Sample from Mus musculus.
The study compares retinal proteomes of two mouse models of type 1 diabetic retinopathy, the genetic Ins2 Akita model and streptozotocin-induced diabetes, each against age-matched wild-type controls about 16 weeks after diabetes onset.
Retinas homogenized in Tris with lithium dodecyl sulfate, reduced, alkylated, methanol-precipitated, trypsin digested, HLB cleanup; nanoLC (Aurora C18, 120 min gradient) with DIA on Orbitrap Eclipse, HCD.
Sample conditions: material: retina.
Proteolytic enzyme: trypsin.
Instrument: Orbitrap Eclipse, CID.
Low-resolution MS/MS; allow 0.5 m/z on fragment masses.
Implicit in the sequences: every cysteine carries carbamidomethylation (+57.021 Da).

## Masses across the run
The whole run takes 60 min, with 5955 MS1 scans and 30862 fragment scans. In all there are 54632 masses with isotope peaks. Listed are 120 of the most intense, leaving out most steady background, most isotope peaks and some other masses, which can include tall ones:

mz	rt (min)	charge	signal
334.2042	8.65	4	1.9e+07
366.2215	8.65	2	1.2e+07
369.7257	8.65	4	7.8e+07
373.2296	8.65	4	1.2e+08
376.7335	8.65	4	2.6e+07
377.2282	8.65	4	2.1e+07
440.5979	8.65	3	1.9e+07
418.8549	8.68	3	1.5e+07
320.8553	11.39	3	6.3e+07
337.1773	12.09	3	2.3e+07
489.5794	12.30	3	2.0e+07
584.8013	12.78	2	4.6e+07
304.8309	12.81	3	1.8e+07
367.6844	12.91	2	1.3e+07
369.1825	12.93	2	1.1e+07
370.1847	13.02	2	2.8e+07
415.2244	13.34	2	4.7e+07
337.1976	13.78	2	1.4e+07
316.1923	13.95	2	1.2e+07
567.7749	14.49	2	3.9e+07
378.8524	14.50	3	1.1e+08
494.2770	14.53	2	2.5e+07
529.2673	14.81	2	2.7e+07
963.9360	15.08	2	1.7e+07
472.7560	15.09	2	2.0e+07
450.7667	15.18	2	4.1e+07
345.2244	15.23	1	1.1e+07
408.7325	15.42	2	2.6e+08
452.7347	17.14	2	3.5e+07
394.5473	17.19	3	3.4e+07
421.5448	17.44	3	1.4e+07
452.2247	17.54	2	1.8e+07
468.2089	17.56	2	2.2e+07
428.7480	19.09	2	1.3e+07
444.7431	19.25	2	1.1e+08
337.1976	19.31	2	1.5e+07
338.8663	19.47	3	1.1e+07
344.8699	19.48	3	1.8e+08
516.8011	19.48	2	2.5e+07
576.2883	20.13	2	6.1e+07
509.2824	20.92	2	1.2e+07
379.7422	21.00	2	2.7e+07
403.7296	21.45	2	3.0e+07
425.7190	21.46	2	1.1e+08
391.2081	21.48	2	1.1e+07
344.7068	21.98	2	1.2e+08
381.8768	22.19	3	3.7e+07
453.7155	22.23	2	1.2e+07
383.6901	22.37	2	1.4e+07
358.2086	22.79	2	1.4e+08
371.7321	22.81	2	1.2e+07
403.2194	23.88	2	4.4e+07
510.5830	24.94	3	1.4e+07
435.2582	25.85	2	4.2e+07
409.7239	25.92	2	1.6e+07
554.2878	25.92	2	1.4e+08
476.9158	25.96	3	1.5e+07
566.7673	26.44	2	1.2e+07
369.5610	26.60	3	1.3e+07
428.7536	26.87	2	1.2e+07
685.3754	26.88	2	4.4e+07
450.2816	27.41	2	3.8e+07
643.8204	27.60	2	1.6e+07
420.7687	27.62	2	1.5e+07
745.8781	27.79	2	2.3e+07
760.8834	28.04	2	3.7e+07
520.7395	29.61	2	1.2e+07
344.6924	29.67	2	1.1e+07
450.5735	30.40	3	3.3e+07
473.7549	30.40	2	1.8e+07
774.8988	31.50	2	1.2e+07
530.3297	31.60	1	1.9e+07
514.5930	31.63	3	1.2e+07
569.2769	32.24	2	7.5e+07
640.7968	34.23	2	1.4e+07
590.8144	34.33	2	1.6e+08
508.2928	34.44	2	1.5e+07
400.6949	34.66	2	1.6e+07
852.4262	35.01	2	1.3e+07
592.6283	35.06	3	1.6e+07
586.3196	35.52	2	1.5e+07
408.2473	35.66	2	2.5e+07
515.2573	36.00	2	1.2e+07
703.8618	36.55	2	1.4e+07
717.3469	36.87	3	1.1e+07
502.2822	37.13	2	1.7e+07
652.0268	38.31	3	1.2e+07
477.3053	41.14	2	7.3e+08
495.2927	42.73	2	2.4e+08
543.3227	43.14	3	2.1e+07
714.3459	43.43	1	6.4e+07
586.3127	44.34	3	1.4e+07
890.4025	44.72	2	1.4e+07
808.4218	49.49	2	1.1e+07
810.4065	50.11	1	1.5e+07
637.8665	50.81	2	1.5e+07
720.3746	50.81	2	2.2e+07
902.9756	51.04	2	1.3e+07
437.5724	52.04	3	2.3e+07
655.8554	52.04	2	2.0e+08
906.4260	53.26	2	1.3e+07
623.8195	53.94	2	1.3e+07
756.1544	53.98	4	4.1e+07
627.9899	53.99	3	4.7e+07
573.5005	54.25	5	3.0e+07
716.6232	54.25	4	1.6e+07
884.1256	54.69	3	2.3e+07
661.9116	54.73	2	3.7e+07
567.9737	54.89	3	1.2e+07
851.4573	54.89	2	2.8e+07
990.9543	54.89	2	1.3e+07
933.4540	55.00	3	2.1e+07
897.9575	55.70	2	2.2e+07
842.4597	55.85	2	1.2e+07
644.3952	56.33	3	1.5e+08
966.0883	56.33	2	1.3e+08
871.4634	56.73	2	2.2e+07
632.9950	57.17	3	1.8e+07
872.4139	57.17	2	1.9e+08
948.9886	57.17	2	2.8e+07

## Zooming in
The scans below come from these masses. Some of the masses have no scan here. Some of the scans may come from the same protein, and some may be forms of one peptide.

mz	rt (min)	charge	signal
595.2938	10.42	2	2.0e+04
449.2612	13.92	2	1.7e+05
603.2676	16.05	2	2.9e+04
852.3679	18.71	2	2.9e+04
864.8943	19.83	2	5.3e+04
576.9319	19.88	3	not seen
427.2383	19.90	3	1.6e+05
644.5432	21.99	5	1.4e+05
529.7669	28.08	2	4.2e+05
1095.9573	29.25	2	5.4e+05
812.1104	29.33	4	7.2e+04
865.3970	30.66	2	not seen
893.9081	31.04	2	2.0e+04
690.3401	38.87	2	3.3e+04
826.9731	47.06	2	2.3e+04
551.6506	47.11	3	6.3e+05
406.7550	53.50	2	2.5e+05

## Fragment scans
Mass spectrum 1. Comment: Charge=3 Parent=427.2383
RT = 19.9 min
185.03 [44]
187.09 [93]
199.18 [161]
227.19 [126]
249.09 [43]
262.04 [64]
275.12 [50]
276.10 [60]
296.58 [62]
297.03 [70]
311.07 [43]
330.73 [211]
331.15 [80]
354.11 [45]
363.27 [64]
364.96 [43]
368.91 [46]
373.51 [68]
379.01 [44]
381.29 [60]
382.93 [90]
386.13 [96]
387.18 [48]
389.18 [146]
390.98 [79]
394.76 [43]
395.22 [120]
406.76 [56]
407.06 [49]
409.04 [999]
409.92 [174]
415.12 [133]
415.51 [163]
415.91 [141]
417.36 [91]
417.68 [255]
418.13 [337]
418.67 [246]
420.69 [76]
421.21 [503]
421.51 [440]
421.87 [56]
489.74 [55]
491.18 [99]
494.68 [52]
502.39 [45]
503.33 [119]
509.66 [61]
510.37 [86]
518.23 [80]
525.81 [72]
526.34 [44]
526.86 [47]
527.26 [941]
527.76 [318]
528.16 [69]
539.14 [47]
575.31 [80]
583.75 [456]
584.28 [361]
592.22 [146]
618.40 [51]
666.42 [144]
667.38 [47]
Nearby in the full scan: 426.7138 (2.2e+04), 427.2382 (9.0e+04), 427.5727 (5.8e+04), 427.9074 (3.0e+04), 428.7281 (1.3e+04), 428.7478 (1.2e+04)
Explained peaks: [(275.12, "y(2) +QK"), (491.18, "y(4) +SE"), (592.22, "y(5) +T"), (527.26, "y(10) 2+"), (583.75, "y(11) 2+ +L"), (227.19, "b(2) +IL"), (395.22, "b(8) 2+"), (503.33, "b(10) 2+ +SE"), (199.18, "a(2)"), (386.13, "y(3)-H2O or b(8)-H2O 2+"), (421.51, "precursor-H2O 3+")]
Candidates:
#1 ILGHGPLTSEQK, probability 0.99

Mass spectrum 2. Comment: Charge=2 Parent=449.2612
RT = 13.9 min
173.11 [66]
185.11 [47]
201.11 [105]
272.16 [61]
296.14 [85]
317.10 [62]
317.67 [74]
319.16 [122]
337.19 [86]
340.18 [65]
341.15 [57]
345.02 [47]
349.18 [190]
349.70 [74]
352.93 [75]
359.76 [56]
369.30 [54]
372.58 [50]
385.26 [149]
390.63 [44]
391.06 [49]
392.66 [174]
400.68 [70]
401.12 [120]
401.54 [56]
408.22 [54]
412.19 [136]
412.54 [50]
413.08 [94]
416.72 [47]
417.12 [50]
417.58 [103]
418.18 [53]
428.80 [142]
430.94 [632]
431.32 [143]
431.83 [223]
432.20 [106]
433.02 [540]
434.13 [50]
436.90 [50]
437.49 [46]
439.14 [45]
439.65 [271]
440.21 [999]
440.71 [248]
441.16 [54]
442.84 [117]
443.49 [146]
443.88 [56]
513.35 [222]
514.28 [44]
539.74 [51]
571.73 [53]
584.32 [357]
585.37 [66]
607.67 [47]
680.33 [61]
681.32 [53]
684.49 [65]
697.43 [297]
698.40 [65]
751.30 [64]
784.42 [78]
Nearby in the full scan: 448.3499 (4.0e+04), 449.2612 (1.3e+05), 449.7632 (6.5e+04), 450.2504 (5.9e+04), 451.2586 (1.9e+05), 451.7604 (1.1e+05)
Explained peaks: [(412.19, "y(4)"), (513.35, "y(5) +T"), (584.32, "y(6) +A"), (697.43, "y(7) +I"), (349.18, "y(7) 2+"), (784.42, "y(8) +S"), (392.66, "y(8) 2+"), (201.11, "b(2) +LS"), (385.26, "b(4) +IA"), (337.19, "y(3)-H2O"), (296.14, "b(3)-H2O"), (173.11, "a(2)"), (440.21, "precursor-H2O 2+"), (514.28, "y(5) isotope"), (585.37, "y(6) isotope"), (698.40, "y(7) isotope")]
Candidates:
#1 LSIATGHAK, probability 0.99

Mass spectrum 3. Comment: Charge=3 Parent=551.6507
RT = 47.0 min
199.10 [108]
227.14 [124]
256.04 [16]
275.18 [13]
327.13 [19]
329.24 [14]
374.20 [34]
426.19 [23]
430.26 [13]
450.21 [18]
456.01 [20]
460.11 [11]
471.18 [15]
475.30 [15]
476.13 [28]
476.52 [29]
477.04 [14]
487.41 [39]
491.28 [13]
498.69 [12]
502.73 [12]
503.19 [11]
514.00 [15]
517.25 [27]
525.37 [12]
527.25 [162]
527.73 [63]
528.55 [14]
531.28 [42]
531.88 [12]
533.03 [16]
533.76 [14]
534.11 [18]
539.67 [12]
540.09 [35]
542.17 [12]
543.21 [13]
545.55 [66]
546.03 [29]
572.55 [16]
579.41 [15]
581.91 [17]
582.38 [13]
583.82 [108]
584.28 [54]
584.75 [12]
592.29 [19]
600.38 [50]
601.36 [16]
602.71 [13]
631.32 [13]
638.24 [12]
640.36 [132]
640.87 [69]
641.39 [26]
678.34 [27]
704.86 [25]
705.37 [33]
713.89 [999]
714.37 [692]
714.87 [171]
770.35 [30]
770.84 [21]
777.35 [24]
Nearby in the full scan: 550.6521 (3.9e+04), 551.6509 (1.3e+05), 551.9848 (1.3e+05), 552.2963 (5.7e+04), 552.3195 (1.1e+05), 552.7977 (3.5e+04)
Relative to scan 1, the neutral mass is about 373.24 Da heavier. Shared peaks include scan 1's b(2), y(10) 2+ and y(11) 2+.
Explained peaks: [(705.37, "y(6)"), (527.25, "y(10) 2+"), (583.82, "y(11) 2+ +L"), (640.36, "y(12) 2+ +I"), (713.89, "y(13) 2+ +F"), (770.35, "y(14) 2+ +L"), (227.14, "b(2) +LL"), (374.20, "b(3) +F"), (487.41, "b(4) +I"), (600.38, "b(5) +L"), (426.19, "b(8) 2+ +GHG"), (531.28, "b(10) 2+ +PL"), (704.86, "y(13)-H2O 2+"), (199.10, "a(2)"), (601.36, "b(5) isotope")]
Candidates:
#1 LLFILGHGPLTSEQK, probability 0.99

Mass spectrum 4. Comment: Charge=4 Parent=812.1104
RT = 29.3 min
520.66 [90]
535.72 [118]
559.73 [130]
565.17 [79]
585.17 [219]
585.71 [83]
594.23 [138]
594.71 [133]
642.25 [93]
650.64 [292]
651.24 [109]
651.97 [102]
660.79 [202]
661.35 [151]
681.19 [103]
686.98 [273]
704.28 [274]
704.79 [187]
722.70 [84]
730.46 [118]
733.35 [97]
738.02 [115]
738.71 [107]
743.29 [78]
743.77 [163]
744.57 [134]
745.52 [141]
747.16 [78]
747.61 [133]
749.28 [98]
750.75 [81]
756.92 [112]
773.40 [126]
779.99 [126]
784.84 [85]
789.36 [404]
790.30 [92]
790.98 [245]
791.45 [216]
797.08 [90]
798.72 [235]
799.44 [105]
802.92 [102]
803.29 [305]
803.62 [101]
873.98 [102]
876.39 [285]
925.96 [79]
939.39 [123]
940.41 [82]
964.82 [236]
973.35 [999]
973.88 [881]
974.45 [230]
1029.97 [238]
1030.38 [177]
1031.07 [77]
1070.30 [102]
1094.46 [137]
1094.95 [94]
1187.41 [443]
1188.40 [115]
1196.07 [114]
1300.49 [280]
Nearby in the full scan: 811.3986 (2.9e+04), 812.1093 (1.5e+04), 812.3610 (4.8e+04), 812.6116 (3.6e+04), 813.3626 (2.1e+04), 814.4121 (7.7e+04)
Explained peaks: [(789.36, "y(7)"), (876.39, "y(8) +S"), (973.35, "y(18) 2+"), (1029.97, "y(19) 2+ +L"), (1094.46, "y(20) 2+ +E"), (1187.41, "b(11)"), (1300.49, "b(12) +L"), (799.44, "b(15) 2+ +PAE"), (939.39, "b(9)-H2O"), (790.30, "y(7) isotope"), (940.41, "b(9)-H2O isotope"), (1188.40, "b(11) isotope")]
Candidates:
#1 QADVADQQTTELPAENGETENQSPASEEEK, probability 0.60

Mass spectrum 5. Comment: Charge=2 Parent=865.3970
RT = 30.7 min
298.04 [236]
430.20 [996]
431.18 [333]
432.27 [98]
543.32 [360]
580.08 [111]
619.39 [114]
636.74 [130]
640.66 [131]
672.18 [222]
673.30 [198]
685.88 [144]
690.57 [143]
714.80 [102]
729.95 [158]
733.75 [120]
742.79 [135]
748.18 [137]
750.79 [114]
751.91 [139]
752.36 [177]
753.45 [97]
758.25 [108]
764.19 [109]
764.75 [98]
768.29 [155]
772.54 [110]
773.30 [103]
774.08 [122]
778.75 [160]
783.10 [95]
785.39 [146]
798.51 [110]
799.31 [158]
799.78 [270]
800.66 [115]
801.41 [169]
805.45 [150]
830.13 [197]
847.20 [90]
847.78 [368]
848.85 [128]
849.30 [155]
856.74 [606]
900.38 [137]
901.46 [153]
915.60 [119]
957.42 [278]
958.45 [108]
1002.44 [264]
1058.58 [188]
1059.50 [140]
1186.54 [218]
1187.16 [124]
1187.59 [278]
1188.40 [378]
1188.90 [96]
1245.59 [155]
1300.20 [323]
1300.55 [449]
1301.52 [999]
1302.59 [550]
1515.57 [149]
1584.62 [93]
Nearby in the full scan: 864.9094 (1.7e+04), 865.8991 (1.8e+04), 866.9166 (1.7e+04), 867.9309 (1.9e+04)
Explained peaks: [(430.20, "y(4)"), (543.32, "y(5) +L"), (672.18, "y(6) +E"), (1002.44, "y(9) +QTT"), (1245.59, "y(11) +DQ"), (957.42, "b(9)"), (1058.58, "b(10) +T"), (1187.59, "b(11) +E"), (1300.55, "b(12) +L"), (1584.62, "y(15)-NH3"), (298.04, "b(3)-NH3"), (856.74, "precursor-H2O 2+"), (431.18, "y(4) isotope"), (958.45, "b(9) isotope"), (1059.50, "b(10) isotope")]
Candidates:
#1 QADVADQQTTELPAEN, probability 0.90

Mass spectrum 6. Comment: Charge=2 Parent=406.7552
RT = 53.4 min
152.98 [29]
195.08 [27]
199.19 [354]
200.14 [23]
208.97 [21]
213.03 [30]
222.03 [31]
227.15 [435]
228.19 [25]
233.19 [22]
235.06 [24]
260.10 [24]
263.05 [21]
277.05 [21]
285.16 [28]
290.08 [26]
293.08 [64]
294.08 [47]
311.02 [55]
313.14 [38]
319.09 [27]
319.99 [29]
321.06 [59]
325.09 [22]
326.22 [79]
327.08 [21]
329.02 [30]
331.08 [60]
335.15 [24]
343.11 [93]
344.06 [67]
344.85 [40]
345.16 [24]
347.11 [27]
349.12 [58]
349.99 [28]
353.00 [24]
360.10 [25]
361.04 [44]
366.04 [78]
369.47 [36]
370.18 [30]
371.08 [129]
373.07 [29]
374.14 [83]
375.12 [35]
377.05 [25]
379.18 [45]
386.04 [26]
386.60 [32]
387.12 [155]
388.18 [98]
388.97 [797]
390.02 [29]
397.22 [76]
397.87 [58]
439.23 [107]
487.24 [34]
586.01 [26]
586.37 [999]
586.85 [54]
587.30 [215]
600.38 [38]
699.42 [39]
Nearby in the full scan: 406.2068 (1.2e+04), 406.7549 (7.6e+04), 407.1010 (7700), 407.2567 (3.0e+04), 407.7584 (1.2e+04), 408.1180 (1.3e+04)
Compared with scan 3, this peptide measures about 840.43 Da lighter. Shared peaks include that scan's b(2), b(3), b(4) and b(5).
Explained peaks: [(213.03, "y(2) +GH"), (326.22, "y(3) +L"), (439.23, "y(4) +I"), (586.37, "y(5) +F"), (699.42, "y(6) +L"), (227.15, "b(2) +LL"), (374.14, "b(3) +F"), (487.24, "b(4) +I"), (600.38, "b(5) +L"), (199.19, "a(2)")]
Candidates:
#1 LLFILGH, probability 0.95

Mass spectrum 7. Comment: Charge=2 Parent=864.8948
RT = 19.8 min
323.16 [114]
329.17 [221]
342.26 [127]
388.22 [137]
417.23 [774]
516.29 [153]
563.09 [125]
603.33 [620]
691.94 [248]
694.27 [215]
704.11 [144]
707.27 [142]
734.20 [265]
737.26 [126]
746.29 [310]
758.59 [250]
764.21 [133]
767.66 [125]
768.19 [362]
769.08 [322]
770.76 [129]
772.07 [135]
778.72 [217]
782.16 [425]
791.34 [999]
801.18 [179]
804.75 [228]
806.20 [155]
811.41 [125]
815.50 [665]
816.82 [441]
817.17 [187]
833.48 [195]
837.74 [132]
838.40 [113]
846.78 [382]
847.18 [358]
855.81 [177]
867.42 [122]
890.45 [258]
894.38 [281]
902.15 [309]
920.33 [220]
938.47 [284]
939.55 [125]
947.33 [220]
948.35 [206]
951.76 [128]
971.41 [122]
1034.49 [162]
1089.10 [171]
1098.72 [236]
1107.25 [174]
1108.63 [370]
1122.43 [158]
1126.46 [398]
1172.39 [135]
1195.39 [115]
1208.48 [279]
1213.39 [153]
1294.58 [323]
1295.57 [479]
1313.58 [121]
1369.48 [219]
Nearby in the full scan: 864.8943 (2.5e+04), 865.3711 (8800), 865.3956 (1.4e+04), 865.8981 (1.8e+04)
Explained peaks: [(417.23, "y(4)"), (516.29, "y(5) +V"), (603.33, "y(6) +S"), (791.34, "y(8) +GM"), (890.45, "y(9) +V"), (947.33, "y(10) +G"), (1034.49, "y(11) +S"), (1208.48, "y(13) +SS"), (1295.57, "y(14) +S"), (691.94, "y(15) 2+ +S"), (782.16, "b(9)"), (938.47, "b(11) +GV"), (1126.46, "b(13) +GM"), (1213.39, "b(14) +S"), (1369.48, "b(16) +VG"), (342.26, "y(3)-H2O"), (329.17, "b(4)-H2O"), (764.21, "b(9)-H2O"), (920.33, "b(11)-H2O"), (1195.39, "b(14)-H2O"), (1294.58, "b(15)-H2O"), (855.81, "precursor-H2O 2+"), (939.55, "b(11) isotope")]
Candidates:
#1 ATSSSSSSSGVGMSVGQGR, probability 0.99

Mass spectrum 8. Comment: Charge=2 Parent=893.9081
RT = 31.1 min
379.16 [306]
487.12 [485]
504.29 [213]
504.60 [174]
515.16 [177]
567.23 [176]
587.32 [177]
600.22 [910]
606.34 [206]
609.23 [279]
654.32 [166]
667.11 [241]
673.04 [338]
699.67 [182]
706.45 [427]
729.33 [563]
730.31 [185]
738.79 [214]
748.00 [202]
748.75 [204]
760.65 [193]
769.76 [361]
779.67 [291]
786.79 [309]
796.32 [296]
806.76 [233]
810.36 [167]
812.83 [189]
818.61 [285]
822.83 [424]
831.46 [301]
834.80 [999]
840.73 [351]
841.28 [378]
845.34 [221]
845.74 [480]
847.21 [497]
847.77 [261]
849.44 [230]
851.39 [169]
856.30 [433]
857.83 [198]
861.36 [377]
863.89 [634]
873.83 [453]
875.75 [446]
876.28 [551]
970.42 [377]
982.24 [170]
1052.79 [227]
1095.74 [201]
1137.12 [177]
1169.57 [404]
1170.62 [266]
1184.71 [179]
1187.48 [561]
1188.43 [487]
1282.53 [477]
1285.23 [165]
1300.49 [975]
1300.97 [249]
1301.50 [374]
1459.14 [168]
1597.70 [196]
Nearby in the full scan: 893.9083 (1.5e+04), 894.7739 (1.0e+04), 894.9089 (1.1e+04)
Compared with scan 5, the neutral mass is about 57.02 Da heavier. The peaks in common include that scan's b(12). Moved by the same mass: that scan's y(4) to 487.12 (y(5) here), y(6) to 729.33 (y(7) here).
Explained peaks: [(487.12, "y(5)"), (729.33, "y(7) +EL"), (1187.48, "y(11)"), (856.30, "b(8)"), (1300.49, "b(12)"), (1597.70, "b(15) +PAE"), (1282.53, "b(12)-H2O"), (600.22, "y(6) or b(6)"), (730.31, "y(7) isotope"), (1188.43, "y(11) isotope")]
Candidates:
#1 QADVADQQTTELPAENG, probability 0.50

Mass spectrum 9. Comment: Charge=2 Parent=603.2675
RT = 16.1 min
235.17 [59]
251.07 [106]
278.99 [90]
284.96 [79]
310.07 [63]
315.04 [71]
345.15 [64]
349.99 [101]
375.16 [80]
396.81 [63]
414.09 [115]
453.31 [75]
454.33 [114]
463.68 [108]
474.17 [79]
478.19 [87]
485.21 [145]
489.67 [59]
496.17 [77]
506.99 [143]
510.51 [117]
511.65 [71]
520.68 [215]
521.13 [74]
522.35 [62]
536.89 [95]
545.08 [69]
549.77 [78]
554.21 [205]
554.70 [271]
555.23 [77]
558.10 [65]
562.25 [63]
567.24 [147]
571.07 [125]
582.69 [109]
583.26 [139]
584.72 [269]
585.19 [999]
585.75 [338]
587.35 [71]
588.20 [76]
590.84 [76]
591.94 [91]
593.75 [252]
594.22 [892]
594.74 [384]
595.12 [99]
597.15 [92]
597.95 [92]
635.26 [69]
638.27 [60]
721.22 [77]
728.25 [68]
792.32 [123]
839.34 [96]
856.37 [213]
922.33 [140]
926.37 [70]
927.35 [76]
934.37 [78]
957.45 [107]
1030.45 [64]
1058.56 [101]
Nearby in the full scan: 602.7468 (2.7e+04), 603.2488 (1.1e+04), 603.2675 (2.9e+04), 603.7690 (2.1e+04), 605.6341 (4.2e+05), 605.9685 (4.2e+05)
Relative to scan 5, the neutral mass is about 524.26 Da lighter. Recurring here: scan 5's b(9) and b(10). Moved by the same mass: that scan's y(9) to 478.19 (y(4) here), y(11) to 721.22 (y(6) here).
Explained peaks: [(349.99, "y(3) +TTE"), (478.19, "y(4) +Q"), (721.22, "y(6) +DQ"), (792.32, "y(7) +A"), (315.04, "b(3) +QAD"), (414.09, "b(4) +V"), (485.21, "b(5) +A"), (728.25, "b(7) +DQ"), (856.37, "b(8) +Q"), (957.45, "b(9) +T"), (1058.56, "b(10) +T"), (588.20, "y(5)-H2O"), (583.26, "b(6)-NH3"), (839.34, "b(8)-NH3"), (1030.45, "a(10)"), (594.22, "precursor-H2O 2+")]
Candidates:
#1 QADVADQQTTE, probability 0.99

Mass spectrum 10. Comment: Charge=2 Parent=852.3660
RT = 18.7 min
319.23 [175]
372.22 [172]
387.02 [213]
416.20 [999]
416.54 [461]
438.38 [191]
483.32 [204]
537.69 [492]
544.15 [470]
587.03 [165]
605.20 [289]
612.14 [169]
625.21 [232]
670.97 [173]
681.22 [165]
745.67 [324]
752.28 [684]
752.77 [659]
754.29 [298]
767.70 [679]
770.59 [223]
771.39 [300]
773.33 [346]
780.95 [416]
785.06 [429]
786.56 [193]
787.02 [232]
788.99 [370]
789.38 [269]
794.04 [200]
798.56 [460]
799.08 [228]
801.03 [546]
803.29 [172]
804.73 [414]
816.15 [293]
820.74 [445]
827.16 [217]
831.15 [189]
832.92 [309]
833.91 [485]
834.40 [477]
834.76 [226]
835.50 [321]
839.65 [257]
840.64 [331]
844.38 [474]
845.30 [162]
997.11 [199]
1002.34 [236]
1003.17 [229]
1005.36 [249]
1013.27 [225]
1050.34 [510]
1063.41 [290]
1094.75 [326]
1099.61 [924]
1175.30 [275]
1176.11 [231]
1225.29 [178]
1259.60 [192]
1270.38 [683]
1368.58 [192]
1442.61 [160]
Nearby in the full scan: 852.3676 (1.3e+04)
Explained peaks: [(319.23, "y(3) +GSR"), (416.20, "y(4) +P"), (544.15, "y(6) +GA"), (773.33, "y(9) +AAS"), (844.38, "y(10) +A"), (1099.61, "y(13) +PSA"), (1259.60, "y(14) +C"), (752.28, "y(16) 2+ +DE"), (605.20, "b(5)"), (788.99, "b(7) +PS"), (1442.61, "b(16)"), (587.03, "b(5)-H2O"), (1002.34, "b(10) or y(12)"), (845.30, "y(10) isotope")]
Candidates:
#1 AEDECPSAAAASGAPGSR, probability 0.99

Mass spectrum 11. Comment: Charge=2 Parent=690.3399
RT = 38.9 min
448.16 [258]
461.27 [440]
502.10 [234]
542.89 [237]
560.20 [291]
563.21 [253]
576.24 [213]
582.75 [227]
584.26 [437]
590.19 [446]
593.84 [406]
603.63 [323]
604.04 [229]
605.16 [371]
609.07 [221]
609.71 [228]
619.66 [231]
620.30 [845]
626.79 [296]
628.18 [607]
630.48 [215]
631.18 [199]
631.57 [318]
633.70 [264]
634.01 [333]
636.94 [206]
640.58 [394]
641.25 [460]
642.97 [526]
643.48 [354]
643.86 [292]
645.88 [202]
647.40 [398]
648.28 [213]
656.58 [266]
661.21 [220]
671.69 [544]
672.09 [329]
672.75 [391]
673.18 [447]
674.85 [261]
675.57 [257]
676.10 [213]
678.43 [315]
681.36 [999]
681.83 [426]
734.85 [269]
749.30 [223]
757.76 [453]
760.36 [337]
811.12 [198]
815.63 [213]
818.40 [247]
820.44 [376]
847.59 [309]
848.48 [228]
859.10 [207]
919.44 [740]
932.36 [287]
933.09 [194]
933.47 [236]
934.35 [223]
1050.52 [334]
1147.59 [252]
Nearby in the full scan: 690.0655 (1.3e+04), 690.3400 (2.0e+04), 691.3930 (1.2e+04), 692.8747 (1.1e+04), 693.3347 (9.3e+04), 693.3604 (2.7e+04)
Explained peaks: [(461.27, "y(4)"), (818.40, "y(7) +DLE"), (919.44, "y(8) +T"), (1050.52, "y(9) +M"), (634.01, "y(11) 2+ +SE"), (590.19, "y(5) or y(10) 2+"), (681.36, "precursor-H2O 2+")]
Candidates:
#1 LSEMTDLENISK, probability 0.90

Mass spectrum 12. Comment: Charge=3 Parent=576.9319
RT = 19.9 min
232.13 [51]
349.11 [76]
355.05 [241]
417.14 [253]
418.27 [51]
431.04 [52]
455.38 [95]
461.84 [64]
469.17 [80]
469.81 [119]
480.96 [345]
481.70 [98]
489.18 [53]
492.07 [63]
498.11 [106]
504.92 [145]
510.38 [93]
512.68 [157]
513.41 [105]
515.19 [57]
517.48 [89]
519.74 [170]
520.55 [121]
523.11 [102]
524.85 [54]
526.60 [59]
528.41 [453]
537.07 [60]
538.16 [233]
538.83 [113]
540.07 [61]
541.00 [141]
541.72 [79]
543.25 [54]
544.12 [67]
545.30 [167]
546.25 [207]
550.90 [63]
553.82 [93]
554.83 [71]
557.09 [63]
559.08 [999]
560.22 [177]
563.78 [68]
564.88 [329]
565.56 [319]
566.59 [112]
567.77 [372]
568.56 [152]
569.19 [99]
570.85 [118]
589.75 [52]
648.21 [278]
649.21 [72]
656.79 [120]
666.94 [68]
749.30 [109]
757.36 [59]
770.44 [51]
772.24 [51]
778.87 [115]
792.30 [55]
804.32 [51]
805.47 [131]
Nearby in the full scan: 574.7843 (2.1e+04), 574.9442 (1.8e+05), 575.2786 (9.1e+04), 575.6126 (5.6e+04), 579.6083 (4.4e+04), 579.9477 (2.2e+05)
Explained peaks: [(417.14, "y(4)"), (778.87, "y(17) 2+"), (469.81, "b(11) 2+"), (563.78, "b(13) 2+ +GM"), (656.79, "b(15) 2+ +SV"), (749.30, "b(17) 2+ +GQ"), (418.27, "y(4) isotope")]
Candidates:
#1 ATSSSSSSSGVGMSVGQGR, probability 0.90

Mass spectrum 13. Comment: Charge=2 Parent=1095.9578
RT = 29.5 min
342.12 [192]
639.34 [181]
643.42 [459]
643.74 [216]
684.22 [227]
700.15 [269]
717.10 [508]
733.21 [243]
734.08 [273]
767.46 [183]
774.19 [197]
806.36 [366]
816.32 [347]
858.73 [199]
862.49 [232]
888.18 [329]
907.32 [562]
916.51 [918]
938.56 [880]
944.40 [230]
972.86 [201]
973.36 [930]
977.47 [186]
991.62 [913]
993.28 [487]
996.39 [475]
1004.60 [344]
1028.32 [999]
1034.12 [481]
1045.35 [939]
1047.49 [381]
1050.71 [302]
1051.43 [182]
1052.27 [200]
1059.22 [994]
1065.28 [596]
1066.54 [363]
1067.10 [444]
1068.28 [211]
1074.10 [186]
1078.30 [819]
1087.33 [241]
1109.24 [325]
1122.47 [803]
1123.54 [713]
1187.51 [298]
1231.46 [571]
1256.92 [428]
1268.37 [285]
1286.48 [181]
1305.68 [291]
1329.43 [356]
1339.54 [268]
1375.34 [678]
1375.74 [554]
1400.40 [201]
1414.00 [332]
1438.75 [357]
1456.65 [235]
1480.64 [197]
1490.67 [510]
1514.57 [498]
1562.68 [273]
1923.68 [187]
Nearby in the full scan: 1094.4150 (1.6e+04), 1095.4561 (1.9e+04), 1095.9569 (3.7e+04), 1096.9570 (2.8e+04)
Explained peaks: [(733.21, "y(6)"), (862.49, "y(7) +E"), (977.47, "y(8) +D"), (1375.34, "y(12)"), (1490.67, "y(13) +D"), (858.73, "y(15) 2+ +PE"), (973.36, "y(17) 2+ +NN"), (816.32, "b(7)"), (1028.32, "b(9) +PD"), (1329.43, "b(12) +GED"), (684.22, "b(6)-NH3")]
Candidates:
#1 VFNNPEDPDGEDEDVSQER, probability 0.98

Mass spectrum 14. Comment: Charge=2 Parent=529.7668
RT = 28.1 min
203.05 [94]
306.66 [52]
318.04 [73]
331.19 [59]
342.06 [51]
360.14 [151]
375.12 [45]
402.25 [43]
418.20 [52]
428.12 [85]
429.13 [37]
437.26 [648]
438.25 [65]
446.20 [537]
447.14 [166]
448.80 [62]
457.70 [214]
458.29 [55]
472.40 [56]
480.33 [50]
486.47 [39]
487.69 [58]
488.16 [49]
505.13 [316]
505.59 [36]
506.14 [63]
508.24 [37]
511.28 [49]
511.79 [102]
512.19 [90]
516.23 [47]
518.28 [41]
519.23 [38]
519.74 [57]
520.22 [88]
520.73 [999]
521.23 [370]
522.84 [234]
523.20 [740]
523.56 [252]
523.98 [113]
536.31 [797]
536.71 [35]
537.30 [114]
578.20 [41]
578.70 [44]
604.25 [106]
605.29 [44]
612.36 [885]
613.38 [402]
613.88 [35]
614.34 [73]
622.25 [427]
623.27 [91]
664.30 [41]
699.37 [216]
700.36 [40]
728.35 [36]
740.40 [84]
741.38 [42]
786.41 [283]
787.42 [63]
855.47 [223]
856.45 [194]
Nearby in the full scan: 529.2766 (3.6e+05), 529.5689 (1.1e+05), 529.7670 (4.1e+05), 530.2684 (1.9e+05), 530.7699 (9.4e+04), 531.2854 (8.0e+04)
Explained peaks: [(437.26, "y(4)"), (536.31, "y(5) +V"), (699.37, "y(6) +Y"), (786.41, "y(7) +S"), (457.70, "y(8) 2+ +Q"), (360.14, "b(4)"), (523.20, "b(5) +Y"), (622.25, "b(6) +V"), (518.28, "y(5)-H2O"), (342.06, "b(4)-H2O"), (505.13, "b(5)-H2O"), (604.25, "b(6)-H2O"), (520.73, "precursor-H2O 2+"), (438.25, "y(4) isotope"), (623.27, "b(6) isotope"), (700.36, "y(6) isotope"), (787.42, "y(7) isotope")]
Candidates:
#1 GSQSYVPLAH, probability 0.99

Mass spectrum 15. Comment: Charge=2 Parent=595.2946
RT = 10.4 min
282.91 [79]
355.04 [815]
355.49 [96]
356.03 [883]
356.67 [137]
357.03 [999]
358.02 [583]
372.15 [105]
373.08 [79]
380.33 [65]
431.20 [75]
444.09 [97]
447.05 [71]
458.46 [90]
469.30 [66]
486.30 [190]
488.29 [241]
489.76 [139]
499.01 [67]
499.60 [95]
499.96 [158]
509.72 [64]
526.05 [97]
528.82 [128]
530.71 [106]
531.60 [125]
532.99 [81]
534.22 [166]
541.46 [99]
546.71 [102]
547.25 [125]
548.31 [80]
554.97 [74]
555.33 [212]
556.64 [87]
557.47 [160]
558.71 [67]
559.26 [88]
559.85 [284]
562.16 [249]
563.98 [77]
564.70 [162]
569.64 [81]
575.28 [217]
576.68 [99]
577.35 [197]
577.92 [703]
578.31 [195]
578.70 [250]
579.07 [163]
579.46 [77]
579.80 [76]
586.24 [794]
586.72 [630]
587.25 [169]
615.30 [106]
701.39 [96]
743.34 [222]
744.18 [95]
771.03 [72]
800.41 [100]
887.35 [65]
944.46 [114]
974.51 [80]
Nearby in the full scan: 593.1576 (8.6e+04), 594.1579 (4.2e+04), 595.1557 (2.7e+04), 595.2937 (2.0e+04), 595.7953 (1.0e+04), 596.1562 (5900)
Explained peaks: [(488.29, "y(5)"), (575.28, "y(6) +S"), (743.34, "y(8) +PA"), (800.41, "y(9) +G"), (974.51, "y(11) +SS"), (447.05, "b(5)"), (615.30, "b(7) +PA"), (944.46, "b(11)"), (372.15, "b(4)-H2O or y(8) 2+"), (586.24, "precursor-H2O 2+"), (744.18, "y(8) isotope")]
Candidates:
#1 QSSSGPASQGGVK, probability 0.99

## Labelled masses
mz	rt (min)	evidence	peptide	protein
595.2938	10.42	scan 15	QSSSGPASQGGVK	Nelfe
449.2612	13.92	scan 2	LSIATGHAK	Pmel
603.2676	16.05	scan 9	QADVADQQTTE	Hmgn1
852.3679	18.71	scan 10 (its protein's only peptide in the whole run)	AEDECPSAAAASGAPGSR	Pawr (rests on one peptide)
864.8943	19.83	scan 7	ATSSSSSSSGVGMSVGQGR	Lmnb2
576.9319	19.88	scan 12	ATSSSSSSSGVGMSVGQGR	Lmnb2
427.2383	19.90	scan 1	ILGHGPLTSEQK	Obp1a
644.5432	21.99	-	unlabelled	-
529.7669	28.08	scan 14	GSQSYVPLAH	Pmel
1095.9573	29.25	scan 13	VFNNPEDPDGEDEDVSQER	Abca8a
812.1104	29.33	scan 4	QADVADQQTTELPAENGETENQSPASEEEK (uncertain)	Hmgn1, if the peptide is right
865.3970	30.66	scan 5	QADVADQQTTELPAEN	Hmgn1
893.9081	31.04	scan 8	QADVADQQTTELPAENG (uncertain)	Hmgn1, if the peptide is right
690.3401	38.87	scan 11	LSEMTDLENISK	Abca8a
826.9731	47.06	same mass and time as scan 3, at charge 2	LLFILGHGPLTSEQK	Obp1a
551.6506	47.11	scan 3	LLFILGHGPLTSEQK	Obp1a
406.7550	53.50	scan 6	LLFILGH	Obp1a

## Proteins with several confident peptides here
- Scans 1, 3 and 6: 3 peptides of Odorant-binding protein 1a (Obp1a, Q9D3H2). These scans cover residues 121-135 of its 163 residues.
- Scans 2 and 14: 2 peptides of Melanocyte protein PMEL (Pmel, Q60696). These scans cover residues 169-177 and 192-201 of its 626 residues.
- Scans 5 and 9: 2 peptides of Non-histone chromosomal protein HMG-14 (Hmgn1, P18608). These scans cover residues 62-77 of its 96 residues. Scans 4 and 8 may belong here too.
- Scans 11 and 13: 2 peptides of ABC-type organic anion transporter ABCA8A (Abca8a, Q8K442). These scans cover residues 545-556 and 1243-1261 of its 1620 residues.